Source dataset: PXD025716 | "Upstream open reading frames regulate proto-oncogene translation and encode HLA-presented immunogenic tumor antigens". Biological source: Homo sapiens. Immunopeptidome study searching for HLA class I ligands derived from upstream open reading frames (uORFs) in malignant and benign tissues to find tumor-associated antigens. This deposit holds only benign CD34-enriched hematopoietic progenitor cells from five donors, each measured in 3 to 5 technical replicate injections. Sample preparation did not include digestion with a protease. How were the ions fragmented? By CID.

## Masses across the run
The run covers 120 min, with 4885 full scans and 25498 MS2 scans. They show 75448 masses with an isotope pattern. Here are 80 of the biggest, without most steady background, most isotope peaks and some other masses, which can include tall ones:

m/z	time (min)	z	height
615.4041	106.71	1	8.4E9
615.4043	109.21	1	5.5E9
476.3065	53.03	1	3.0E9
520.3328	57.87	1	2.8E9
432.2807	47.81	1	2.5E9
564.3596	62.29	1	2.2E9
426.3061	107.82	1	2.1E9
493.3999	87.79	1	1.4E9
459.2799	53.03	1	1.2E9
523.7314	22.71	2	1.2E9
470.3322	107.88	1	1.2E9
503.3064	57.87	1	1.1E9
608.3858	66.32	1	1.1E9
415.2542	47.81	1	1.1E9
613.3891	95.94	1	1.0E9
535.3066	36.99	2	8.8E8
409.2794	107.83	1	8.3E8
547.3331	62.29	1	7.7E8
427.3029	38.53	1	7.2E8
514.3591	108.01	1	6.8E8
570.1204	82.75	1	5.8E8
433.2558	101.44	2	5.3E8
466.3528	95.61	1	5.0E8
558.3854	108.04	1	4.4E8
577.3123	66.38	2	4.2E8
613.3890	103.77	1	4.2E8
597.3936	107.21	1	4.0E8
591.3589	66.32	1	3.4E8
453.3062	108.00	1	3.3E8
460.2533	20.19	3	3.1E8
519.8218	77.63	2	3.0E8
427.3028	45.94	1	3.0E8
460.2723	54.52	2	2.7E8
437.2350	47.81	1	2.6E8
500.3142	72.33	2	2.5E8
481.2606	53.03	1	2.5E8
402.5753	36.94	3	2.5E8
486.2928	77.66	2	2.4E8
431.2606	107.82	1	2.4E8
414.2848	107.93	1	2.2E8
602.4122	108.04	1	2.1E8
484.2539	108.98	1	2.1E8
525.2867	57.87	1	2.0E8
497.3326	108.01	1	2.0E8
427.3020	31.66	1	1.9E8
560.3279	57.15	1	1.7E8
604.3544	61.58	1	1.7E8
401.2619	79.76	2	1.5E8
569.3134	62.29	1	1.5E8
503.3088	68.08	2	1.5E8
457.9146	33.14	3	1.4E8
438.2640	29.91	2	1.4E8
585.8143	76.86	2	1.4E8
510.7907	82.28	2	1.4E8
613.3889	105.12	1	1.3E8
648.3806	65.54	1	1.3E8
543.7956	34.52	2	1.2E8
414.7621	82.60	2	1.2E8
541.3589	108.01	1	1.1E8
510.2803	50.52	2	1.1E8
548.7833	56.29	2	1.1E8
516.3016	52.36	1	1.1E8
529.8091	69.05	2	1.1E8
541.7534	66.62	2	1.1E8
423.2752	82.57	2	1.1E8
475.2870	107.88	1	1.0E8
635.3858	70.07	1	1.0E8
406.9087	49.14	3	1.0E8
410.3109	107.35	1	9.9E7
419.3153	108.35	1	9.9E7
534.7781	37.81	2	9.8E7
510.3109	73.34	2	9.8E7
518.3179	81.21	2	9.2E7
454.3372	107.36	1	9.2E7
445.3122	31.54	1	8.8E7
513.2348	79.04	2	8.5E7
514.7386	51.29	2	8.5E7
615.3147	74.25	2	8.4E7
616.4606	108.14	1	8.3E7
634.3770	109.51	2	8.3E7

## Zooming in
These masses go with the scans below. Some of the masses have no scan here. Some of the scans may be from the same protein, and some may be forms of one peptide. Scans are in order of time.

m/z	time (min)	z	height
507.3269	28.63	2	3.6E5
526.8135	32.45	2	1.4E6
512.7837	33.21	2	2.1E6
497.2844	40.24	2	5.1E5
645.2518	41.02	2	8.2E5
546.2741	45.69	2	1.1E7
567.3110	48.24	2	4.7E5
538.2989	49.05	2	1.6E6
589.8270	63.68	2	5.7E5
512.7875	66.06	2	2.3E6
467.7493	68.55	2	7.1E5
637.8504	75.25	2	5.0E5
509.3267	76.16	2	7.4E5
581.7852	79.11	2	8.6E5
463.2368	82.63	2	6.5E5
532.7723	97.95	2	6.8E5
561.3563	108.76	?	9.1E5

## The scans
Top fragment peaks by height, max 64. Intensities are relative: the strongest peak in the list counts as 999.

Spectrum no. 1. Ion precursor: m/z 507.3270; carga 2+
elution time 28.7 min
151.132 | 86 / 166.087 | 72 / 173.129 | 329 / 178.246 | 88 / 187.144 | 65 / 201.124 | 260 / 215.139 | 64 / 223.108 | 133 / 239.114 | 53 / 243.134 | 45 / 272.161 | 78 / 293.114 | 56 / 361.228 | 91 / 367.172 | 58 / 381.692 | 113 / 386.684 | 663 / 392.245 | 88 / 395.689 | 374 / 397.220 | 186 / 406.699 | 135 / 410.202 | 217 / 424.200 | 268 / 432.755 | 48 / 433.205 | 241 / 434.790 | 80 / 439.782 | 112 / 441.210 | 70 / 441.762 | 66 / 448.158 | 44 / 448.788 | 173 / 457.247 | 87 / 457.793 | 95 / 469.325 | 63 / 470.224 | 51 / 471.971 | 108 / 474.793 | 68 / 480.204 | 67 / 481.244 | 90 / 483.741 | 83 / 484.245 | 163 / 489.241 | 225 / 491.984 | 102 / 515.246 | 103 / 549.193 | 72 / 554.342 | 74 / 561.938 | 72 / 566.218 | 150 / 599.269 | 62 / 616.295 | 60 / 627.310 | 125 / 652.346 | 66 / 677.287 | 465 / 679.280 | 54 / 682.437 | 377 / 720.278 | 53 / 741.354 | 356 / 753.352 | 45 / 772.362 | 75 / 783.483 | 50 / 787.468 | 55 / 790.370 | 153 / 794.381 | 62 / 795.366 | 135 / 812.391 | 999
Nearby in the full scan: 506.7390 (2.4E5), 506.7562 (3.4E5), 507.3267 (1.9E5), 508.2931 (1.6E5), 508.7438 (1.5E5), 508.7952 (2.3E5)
Identified fragments: 554.342 b5, 682.437 b6, 783.483 b7, 392.245 b7^2, 448.788 b8^2, 439.782 b8-H2O^2
Top candidate: IRNIGKTLV
Chance of being right: 90%
Other contenders: none in contention
Protein: Small ribosomal subunit protein eS1 (RPS3A, P61247)
Looks chimeric with: SLANETHQL (2+), giving 201.124 b2, 272.161 b3, 397.220 y3, 515.246 b5, 616.295 b6, 627.310 y5, 741.354 y6, 753.352 b7, 812.391 y7

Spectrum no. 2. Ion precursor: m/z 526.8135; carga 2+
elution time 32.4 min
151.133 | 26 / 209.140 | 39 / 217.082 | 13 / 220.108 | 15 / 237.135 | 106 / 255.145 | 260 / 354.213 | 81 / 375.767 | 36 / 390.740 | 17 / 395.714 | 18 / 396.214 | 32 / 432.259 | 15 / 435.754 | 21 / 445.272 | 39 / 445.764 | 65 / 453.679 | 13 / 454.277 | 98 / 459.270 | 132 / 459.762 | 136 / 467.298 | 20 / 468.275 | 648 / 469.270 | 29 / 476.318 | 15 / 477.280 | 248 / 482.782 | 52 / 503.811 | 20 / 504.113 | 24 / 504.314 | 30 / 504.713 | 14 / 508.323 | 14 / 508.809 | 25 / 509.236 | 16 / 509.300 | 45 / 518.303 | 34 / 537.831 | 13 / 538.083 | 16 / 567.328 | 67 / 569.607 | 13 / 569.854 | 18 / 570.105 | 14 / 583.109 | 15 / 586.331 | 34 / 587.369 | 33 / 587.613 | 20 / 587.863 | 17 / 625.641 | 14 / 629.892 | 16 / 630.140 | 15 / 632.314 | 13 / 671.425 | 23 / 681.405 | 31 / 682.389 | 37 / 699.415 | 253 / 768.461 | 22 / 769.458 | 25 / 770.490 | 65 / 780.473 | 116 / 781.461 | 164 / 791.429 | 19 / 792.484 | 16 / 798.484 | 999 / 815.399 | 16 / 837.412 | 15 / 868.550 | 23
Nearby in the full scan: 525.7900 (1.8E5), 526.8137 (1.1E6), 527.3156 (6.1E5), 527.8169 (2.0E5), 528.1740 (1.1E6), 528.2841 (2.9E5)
Identified fragments: 255.145 y2, 354.213 y3, 467.298 y4, 768.461 y7, 586.331 b5, 699.415 b6, 798.484 b7, 468.275 b8^2, 237.135 y2-H2O, 681.405 b6-H2O, 682.389 b6-NH3, 780.473 b7-H2O, 781.461 b7-NH3, 390.740 b7-H2O^2, 459.270 b8-H2O^2, 459.762 b8-NH3^2, 770.490 a7, 518.303 prec-NH3^2
Top candidate: QRTSLIVHV
Chance of being right: 99%
Other contenders: none in contention
Protein: Zinc finger protein OZF (ZNF146, Q15072)

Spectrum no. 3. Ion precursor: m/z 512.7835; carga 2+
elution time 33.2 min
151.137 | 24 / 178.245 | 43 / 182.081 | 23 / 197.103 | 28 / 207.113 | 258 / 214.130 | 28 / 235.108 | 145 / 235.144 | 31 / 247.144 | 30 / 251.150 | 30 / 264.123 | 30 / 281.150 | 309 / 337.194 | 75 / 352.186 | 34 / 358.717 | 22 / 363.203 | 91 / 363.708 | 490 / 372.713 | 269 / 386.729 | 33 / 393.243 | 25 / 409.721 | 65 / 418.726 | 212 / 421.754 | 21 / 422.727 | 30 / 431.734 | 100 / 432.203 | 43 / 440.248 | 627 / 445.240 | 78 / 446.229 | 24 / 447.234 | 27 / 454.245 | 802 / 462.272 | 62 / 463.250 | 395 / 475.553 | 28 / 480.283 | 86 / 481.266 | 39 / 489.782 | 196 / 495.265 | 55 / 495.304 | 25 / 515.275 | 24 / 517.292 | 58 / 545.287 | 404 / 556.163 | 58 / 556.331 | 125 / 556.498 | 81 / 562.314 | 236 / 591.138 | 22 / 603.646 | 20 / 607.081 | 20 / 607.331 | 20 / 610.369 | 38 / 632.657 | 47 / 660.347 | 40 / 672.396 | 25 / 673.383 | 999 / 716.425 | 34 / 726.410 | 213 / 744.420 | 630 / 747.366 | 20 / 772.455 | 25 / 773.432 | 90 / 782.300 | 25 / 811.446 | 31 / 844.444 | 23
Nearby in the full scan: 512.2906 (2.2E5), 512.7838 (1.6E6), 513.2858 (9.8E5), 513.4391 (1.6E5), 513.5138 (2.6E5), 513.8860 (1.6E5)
Identified fragments: 281.150 y2, 352.186 y3, 480.283 y4, 811.446 y7, 214.130 b2, 432.203 b4, 545.287 b5, 673.383 b6, 337.194 b6^2, 744.420 b7, 372.713 b7^2, 454.245 b8^2, 462.272 y4-H2O, 197.103 b2-NH3, 726.410 b7-H2O, 363.708 b7-H2O^2, 445.240 b8-H2O^2, 517.292 a5, 716.425 a7, 207.113 internal-AY-CO, 235.108 internal-AY, 363.203 internal-KAY
Top candidate: GRMSIKAYV
Chance of being right: 99%
Other contenders: none in contention
Protein: Eukaryotic translation initiation factor 3 subunit F (EIF3F, O00303)

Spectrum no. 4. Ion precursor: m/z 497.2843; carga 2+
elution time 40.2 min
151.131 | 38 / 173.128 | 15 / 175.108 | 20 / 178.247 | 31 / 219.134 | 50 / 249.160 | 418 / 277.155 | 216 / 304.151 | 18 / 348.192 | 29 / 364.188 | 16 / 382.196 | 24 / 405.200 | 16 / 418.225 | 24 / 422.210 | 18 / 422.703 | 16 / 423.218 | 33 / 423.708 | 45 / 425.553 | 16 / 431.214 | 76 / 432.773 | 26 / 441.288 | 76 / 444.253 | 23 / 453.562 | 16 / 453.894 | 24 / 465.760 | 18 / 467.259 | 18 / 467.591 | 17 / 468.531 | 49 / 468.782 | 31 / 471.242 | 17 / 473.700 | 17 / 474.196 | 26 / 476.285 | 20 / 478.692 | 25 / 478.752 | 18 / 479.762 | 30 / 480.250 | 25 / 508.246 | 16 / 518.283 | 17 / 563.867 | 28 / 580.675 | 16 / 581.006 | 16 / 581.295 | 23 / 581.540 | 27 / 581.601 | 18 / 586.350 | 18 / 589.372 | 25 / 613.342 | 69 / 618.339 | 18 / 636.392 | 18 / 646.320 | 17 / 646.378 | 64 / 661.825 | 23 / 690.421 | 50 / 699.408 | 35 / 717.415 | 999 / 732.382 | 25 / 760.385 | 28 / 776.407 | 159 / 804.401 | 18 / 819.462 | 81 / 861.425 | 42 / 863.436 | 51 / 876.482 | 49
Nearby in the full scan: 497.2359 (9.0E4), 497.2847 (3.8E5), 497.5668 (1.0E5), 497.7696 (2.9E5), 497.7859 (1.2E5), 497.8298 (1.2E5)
Identified fragments: 175.108 y2, 304.151 y3, 405.200 y4, 518.283 y5, 646.378 y6, 717.415 y7, 277.155 b2, 348.192 b3, 476.285 b4, 589.372 b5, 690.421 b6, 819.462 b7, 876.482 b8, 699.408 y7-H2O, 249.160 a2
Top candidate: YIAKITEGV
Chance of being right: 99%
Other contenders: none in contention
Protein: Ubiquitin-conjugating enzyme E2 variant 3 (UEVLD, Q8IX04)

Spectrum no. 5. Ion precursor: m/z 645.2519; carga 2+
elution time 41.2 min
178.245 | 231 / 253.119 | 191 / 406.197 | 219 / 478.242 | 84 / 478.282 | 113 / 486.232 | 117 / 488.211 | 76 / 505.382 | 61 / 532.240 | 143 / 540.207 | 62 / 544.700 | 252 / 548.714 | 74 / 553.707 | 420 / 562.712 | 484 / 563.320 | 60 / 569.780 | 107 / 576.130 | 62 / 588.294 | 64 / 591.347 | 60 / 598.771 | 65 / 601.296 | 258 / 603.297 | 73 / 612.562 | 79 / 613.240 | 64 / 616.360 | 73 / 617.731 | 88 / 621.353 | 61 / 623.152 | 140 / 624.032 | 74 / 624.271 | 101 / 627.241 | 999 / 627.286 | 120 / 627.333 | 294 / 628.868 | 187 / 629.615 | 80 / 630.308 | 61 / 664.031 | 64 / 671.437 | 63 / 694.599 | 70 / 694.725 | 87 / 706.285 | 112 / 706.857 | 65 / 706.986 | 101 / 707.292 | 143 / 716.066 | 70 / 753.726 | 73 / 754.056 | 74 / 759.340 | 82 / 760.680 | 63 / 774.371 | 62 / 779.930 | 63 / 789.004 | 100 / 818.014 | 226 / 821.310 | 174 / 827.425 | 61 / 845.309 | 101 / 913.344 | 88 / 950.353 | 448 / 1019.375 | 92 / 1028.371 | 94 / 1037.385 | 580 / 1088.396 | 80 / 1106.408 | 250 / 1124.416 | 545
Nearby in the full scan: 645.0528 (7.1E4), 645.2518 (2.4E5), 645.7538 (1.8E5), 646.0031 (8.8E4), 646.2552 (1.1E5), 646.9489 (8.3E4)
Identified fragments: 253.119 y2, 706.285 b5, 821.310 b6, 950.353 b7, 1037.385 b8, 1124.416 b9, 562.712 b9^2, 1019.375 b8-H2O, 1106.408 b9-H2O, 553.707 b9-H2O^2
Top candidate: YFHEEDESSF
Chance of being right: 99%
Other contenders: none in contention
Protein: Eukaryotic translation initiation factor 3 subunit D (EIF3D, O15371)

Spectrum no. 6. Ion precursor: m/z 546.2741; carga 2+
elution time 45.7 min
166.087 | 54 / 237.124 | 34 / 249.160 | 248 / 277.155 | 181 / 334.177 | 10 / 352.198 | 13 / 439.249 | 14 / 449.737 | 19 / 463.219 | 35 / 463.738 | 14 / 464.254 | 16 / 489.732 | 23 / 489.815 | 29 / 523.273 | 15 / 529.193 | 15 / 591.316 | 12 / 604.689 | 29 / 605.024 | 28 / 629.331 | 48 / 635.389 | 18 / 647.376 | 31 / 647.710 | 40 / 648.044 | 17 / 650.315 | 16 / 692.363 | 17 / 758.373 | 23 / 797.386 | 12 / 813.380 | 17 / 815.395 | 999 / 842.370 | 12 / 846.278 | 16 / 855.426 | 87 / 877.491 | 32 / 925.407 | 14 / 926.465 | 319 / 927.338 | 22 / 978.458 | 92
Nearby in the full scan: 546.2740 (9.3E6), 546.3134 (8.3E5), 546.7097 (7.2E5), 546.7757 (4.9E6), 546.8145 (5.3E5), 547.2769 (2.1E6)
Identified fragments: 166.087 y1, 237.124 y2, 629.331 y5, 758.373 y6, 815.395 y7, 978.458 y8, 489.732 y8^2, 277.155 b2, 334.177 b3, 463.219 b4, 591.316 b5, 692.363 b6, 855.426 b7, 926.465 b8, 463.738 b8^2, 797.386 y7-H2O, 249.160 a2, 464.254 internal-KTYA
Top candidate: IYGEKTYAF
Chance of being right: 99%
Other contenders: none in contention
Protein: Serpin B10 (SERPINB10, P48595)

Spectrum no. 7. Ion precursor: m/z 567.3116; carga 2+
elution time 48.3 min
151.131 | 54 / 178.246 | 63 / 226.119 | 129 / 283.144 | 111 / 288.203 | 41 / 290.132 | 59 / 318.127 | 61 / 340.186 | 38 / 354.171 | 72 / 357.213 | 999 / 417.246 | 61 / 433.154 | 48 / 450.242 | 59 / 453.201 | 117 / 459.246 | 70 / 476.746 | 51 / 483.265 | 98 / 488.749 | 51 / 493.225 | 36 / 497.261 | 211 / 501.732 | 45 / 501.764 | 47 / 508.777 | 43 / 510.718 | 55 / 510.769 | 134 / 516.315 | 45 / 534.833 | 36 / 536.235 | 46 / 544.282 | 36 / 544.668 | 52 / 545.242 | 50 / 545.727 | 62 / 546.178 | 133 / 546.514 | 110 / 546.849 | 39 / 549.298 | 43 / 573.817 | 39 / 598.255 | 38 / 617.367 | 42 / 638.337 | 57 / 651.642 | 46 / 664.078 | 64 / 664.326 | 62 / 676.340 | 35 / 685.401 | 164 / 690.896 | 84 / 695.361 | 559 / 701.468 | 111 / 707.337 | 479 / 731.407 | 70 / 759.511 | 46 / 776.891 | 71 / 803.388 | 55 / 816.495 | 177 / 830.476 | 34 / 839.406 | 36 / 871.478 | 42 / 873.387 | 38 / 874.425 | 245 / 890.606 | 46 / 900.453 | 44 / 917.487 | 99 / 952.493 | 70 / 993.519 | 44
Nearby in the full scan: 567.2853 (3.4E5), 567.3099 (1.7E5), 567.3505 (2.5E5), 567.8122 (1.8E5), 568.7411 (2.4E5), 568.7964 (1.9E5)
Identified fragments: 701.468 y6, 816.495 y7, 318.127 b2, 433.154 b3, 803.388 b6, 874.425 b7, 501.764 b8^2, 290.132 a2
Top candidate: MWDTRIAKL
Chance of being right: 90%
Other contenders: none in contention
Protein: DNA replication complex GINS protein PSF2 (GINS2, Q9Y248)

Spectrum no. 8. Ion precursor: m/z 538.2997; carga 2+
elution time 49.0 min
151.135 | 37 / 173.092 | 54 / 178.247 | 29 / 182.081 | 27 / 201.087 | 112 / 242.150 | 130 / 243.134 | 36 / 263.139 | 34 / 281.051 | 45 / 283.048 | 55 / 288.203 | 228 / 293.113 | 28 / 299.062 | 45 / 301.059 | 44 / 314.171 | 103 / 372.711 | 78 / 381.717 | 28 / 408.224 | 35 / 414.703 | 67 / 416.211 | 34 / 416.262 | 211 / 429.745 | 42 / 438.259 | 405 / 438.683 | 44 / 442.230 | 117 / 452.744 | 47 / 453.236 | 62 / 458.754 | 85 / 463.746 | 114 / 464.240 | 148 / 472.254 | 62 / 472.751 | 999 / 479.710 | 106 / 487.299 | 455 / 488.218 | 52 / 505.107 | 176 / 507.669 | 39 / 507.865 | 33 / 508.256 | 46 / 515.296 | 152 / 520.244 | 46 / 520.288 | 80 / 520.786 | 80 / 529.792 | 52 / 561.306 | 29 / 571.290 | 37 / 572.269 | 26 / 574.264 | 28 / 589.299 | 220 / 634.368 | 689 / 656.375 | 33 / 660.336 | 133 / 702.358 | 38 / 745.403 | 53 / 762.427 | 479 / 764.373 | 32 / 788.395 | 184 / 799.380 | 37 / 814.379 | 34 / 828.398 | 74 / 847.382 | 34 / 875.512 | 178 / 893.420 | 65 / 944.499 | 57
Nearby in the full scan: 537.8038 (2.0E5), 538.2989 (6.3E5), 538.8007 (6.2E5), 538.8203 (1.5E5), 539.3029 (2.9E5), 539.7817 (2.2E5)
Identified fragments: 288.203 y2, 416.262 y3, 487.299 y4, 634.368 y5, 762.427 y6, 381.717 y6^2, 875.512 y7, 438.259 y7^2, 201.087 b2, 314.171 b3, 442.230 b4, 589.299 b5, 660.336 b6, 788.395 b7, 944.499 b8, 472.751 b8^2, 745.403 y6-NH3, 429.745 y7-NH3^2, 571.290 b5-H2O, 572.269 b5-NH3, 463.746 b8-H2O^2, 464.240 b8-NH3^2, 173.092 a2, 561.306 a5, 242.150 internal-IQ, 243.134 internal-EI
Top candidate: AEIQFAQRL
Chance of being right: 99%
Other contenders: none in contention
Protein: Ribosomal RNA processing protein 1 homolog B (RRP1B, Q14684)

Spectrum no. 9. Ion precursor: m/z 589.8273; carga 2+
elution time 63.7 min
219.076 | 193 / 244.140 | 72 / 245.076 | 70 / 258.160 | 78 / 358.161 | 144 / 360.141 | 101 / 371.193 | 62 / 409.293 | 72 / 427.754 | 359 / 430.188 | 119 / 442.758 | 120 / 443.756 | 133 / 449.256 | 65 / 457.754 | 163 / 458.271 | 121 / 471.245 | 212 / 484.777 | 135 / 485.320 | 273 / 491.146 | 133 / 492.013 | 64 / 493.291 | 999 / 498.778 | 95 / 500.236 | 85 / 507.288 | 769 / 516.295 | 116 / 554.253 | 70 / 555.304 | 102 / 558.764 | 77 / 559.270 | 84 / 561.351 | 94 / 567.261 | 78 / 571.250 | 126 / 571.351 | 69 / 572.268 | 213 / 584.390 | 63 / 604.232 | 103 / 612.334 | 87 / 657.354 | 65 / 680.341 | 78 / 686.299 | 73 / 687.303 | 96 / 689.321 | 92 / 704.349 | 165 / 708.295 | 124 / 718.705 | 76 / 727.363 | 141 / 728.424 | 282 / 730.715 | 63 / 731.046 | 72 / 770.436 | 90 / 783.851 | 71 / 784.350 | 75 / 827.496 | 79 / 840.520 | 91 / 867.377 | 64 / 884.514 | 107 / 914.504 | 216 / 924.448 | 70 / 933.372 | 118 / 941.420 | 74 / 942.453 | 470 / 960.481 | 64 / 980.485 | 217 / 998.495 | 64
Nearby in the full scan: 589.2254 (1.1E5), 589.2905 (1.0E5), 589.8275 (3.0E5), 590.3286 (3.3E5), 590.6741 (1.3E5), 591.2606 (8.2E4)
Identified fragments: 244.140 b2, 485.320 b4, 728.424 b6, 914.504 b7, 457.754 b7^2, 507.288 b8^2, 498.778 b8-NH3^2, 430.188 internal-GWW
Top candidate: SRIKGWWVF
Chance of being right: 99%
Other contenders: none in contention
Protein: Transmembrane protein 120A (TMEM120A, Q9BXJ8)
Looks chimeric with: EELQLHFTY (2+), giving 500.236 b4, 567.261 y4, 680.341 y5, 998.495 b8

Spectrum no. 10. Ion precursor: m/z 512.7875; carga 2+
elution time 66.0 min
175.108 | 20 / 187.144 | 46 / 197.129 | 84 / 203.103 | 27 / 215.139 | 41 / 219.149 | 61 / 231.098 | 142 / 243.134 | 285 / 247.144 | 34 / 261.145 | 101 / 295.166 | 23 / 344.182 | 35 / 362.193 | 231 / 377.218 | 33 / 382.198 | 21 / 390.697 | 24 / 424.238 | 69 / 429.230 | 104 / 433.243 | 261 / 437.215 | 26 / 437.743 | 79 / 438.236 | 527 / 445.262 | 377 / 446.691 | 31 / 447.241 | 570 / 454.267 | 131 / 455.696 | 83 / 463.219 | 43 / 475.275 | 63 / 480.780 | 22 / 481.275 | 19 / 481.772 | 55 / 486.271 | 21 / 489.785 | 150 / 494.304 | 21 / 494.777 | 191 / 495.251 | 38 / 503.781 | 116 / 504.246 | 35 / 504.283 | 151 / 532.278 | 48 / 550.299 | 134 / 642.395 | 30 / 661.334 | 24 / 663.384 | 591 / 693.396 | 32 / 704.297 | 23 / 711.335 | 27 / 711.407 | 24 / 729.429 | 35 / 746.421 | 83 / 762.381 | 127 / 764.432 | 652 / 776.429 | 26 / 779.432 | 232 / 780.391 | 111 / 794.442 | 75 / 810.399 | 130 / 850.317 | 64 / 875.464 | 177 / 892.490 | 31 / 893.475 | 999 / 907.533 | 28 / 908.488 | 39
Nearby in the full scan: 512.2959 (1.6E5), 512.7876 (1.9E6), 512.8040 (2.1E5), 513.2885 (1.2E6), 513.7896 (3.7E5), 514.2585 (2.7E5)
Identified fragments: 261.145 y2, 362.193 y3, 475.275 y4, 437.215 b4, 550.299 b5, 663.384 b6, 764.432 b7, 893.475 b8, 447.241 b8^2, 243.134 y2-H2O, 344.182 y3-H2O, 746.421 b7-H2O, 875.464 b8-H2O, 438.236 b8-H2O^2, 503.781 prec-H2O^2, 187.144 internal-LT-CO, 197.129 internal-LT-H2O, 203.103 internal-TE-CO, 215.139 internal-LT, 231.098 internal-TE
Top candidate: ALHDILTEI
Chance of being right: 99%
Other contenders: none in contention
Protein: Replication factor C subunit 5 (RFC5, P40937)

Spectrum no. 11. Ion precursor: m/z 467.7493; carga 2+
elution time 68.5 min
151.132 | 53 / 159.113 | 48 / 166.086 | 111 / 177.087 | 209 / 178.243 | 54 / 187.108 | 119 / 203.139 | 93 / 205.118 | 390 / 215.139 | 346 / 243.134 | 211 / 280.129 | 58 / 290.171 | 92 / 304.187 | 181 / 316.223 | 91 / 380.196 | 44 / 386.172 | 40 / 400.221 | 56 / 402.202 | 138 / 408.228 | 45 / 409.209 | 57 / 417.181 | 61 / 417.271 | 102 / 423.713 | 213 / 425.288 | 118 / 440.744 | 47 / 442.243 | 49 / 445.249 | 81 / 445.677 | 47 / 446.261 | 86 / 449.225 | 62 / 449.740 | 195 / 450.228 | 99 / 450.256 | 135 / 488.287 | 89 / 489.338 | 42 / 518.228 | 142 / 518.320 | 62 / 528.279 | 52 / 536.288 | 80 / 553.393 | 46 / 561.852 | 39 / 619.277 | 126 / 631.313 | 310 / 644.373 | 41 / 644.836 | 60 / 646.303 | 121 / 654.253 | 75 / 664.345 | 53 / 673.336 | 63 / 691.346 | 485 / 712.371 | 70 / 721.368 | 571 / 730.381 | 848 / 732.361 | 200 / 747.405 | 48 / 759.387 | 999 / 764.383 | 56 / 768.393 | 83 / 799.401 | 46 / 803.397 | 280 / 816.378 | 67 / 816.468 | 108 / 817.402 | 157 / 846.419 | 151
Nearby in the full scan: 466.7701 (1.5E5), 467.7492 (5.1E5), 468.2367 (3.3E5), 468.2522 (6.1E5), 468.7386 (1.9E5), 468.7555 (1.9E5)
Identified fragments: 205.118 y2, 304.187 y3, 417.271 y4, 518.320 y5, 764.383 y7, 417.181 b4, 518.228 b5, 631.313 b6, 730.381 b7, 187.108 y2-H2O, 712.371 b7-H2O, 799.401 b8-H2O
Top candidate: AVMDTLVSV
Chance of being right: 99%
Other contenders: none in contention
Protein: Zinc finger ZZ-type and EF-hand domain-containing protein 1 (ZZEF1, O43149)

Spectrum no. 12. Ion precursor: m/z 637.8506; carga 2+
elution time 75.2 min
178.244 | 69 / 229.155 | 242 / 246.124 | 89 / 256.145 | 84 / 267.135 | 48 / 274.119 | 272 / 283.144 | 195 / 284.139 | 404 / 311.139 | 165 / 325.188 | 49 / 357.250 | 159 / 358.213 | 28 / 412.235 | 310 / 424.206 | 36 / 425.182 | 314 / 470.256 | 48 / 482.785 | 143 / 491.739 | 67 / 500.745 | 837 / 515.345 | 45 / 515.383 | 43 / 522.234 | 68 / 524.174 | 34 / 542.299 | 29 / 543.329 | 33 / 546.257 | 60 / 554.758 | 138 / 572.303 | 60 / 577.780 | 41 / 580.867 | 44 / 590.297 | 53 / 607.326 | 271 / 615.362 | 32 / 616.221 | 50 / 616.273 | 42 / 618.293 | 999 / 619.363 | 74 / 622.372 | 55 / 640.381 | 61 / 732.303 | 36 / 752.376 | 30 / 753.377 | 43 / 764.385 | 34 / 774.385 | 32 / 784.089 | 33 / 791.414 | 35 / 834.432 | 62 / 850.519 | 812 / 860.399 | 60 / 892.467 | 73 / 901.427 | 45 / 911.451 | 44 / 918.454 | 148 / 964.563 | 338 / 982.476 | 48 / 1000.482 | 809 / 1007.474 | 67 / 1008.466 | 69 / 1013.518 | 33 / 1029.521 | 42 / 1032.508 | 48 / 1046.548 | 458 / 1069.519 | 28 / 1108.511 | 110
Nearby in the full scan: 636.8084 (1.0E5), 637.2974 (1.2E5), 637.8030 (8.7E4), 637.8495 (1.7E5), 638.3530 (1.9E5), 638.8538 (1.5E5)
Identified fragments: 229.155 y2, 357.250 y3, 543.329 y4, 640.381 y5, 850.519 y7, 964.563 y8, 482.785 y8^2, 311.139 b2, 425.182 b3, 522.234 b4, 918.454 b7, 1046.548 b8, 572.303 b9^2, 618.293 b5-NH3, 901.427 b7-NH3, 1029.521 b8-NH3, 283.144 a2, 256.145 internal-PW-CO, 284.139 internal-PW, 325.188 internal-NPI, 412.235 internal-PWK, 622.372 internal-PIPWK
Top candidate: FYNPIPWKPI
Chance of being right: 99%
Other contenders: none in contention
Protein: Coiled-coil domain-containing protein 34 (CCDC34, Q96HJ3)

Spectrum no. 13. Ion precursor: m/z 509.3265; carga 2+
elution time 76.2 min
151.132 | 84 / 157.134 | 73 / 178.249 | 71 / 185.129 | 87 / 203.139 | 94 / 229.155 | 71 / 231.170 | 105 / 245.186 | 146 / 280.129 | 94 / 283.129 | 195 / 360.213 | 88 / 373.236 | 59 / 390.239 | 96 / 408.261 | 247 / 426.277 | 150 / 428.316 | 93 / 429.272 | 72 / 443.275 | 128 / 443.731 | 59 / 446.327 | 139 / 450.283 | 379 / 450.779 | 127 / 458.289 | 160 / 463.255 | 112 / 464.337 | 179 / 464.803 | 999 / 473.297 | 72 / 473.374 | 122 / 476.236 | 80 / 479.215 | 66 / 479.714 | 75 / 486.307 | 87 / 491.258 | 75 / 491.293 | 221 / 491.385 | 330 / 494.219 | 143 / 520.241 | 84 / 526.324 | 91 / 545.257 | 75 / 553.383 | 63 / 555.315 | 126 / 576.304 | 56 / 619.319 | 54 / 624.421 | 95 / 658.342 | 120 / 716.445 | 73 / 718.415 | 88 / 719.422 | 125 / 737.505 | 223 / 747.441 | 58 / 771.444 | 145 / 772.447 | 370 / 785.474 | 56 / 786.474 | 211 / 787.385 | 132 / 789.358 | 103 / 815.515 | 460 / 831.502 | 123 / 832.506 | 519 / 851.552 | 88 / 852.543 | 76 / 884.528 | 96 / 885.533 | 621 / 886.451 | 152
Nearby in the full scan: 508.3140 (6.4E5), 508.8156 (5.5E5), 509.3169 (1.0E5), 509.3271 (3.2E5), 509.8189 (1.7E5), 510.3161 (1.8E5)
Identified fragments: nothing assigned
Top candidate: not identified
Several fragments fit a peptide of similar m/z: IRLGLALNF (2+), giving 280.129 y2, 553.383 b5, 624.421 b6, 737.505 b7, 747.441 y7, 851.552 b8

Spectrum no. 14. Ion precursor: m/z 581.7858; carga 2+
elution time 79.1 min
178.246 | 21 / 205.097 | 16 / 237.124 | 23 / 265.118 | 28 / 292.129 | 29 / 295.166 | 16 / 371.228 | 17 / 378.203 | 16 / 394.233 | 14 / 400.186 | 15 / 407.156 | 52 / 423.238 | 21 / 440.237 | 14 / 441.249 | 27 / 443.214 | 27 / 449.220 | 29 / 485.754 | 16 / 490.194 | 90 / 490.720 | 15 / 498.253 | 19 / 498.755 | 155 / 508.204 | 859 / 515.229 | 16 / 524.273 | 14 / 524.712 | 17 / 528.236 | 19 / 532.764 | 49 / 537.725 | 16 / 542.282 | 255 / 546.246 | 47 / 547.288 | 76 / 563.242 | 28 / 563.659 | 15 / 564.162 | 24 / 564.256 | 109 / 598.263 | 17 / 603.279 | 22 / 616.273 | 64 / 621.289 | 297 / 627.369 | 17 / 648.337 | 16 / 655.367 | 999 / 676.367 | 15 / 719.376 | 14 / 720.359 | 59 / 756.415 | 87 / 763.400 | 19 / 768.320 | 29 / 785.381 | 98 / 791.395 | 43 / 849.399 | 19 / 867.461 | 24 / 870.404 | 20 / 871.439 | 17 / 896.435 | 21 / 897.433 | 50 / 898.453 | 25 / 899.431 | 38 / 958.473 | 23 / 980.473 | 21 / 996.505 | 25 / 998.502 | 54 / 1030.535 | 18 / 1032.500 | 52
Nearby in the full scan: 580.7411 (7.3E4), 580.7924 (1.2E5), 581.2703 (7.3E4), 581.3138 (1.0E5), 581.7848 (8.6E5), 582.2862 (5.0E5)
Identified fragments: 205.097 y1, 292.129 y2, 407.156 y3, 508.204 y4, 621.289 y5, 720.359 y6, 849.399 y7, 443.214 b4, 542.282 b5, 655.367 b6, 756.415 b7, 871.439 b8, 958.473 b9, 490.194 y4-H2O, 603.279 y5-H2O, 524.273 b5-H2O, 627.369 a6
Top candidate: AEIEVLTDSW
Chance of being right: 99%
Other contenders: none in contention
Protein: Protein phosphatase EYA3 (EYA3, Q99504)

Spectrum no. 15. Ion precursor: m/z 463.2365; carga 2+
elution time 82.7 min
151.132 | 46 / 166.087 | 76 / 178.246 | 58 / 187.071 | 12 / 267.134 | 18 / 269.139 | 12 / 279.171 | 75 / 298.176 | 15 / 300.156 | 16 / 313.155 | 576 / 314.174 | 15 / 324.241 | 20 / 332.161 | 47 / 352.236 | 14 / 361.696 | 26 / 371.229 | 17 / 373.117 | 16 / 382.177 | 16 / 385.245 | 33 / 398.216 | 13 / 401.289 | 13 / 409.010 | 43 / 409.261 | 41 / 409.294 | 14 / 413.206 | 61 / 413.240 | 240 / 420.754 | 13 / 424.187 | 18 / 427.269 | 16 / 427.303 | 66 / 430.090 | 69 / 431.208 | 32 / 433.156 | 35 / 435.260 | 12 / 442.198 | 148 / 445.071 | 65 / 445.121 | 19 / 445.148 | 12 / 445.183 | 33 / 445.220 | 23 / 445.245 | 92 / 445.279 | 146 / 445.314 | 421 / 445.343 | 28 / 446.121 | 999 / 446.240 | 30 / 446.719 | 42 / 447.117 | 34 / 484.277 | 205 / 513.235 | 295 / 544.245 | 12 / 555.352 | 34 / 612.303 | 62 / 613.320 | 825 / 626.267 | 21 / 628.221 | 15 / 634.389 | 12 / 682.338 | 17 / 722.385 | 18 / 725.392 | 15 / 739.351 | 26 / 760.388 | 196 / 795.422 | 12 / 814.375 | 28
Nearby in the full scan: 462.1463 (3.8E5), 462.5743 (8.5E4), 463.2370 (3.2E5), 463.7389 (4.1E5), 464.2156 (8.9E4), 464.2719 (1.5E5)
Identified fragments: 166.087 y1, 313.155 y2, 442.198 y3, 513.235 y4, 612.303 y5, 725.392 y6, 314.174 b3, 413.240 b4, 484.277 b5, 613.320 b6, 760.388 b7, 424.187 y3-H2O, 385.245 a4, 300.156 internal-VAE
Top candidate: AEIVAEFF
Chance of being right: 99%
Other contenders: none in contention
Protein: Mitotic spindle assembly checkpoint protein MAD2A (MAD2L1, Q13257)

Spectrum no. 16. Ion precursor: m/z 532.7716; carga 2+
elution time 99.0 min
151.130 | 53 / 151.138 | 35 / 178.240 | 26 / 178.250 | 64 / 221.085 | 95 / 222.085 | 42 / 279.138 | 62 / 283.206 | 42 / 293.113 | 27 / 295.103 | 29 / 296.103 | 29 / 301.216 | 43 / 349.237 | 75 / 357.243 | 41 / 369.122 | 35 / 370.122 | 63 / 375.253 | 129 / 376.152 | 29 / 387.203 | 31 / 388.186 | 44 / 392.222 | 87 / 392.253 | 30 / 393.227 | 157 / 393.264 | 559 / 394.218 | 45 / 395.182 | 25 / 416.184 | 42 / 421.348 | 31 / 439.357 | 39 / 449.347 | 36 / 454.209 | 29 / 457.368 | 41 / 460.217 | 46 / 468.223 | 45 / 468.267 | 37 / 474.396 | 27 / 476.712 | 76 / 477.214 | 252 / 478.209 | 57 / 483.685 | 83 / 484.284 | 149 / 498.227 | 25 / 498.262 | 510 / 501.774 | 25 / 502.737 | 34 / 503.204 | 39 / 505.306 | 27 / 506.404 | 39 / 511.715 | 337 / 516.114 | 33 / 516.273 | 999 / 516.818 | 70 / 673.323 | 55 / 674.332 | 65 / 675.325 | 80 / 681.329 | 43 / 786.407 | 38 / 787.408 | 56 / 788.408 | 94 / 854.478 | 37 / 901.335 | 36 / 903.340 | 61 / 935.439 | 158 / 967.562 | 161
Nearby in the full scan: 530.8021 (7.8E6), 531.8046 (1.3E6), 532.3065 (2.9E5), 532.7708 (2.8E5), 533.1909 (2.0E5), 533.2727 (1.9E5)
Identified fragments: 279.138 y2, 392.222 y3, 505.306 y4, 673.323 b6, 786.407 b7
Top candidate: ALMDEILM[+15.9949]L
Chance of being right: 60%
Other contenders: none in contention
Protein: Nesprin-1 (SYNE1, Q8NF91), if the peptide is right

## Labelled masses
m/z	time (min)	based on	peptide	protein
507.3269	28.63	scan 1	IRNIGKTLV	RPS3A
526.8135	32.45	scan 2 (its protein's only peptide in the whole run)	QRTSLIVHV	ZNF146 (rests on one peptide)
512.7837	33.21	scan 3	GRMSIKAYV	EIF3F
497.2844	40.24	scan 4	YIAKITEGV	UEVLD
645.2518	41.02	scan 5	YFHEEDESSF	EIF3D
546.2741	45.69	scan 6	IYGEKTYAF	SERPINB10
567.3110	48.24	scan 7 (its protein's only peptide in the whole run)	MWDTRIAKL	GINS2 (rests on one peptide)
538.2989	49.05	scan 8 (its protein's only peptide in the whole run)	AEIQFAQRL	RRP1B (rests on one peptide)
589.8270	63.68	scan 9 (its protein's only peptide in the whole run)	SRIKGWWVF	TMEM120A (rests on one peptide)
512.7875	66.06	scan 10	ALHDILTEI	RFC5
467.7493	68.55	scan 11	AVMDTLVSV	ZZEF1
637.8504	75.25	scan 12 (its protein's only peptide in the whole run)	FYNPIPWKPI	CCDC34 (rests on one peptide)
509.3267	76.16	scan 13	unknown	-
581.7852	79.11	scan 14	AEIEVLTDSW	EYA3
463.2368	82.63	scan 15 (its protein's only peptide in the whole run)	AEIVAEFF	MAD2L1 (rests on one peptide)
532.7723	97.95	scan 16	ALMDEILM[+15.9949]L (uncertain)	SYNE1, if the peptide is right
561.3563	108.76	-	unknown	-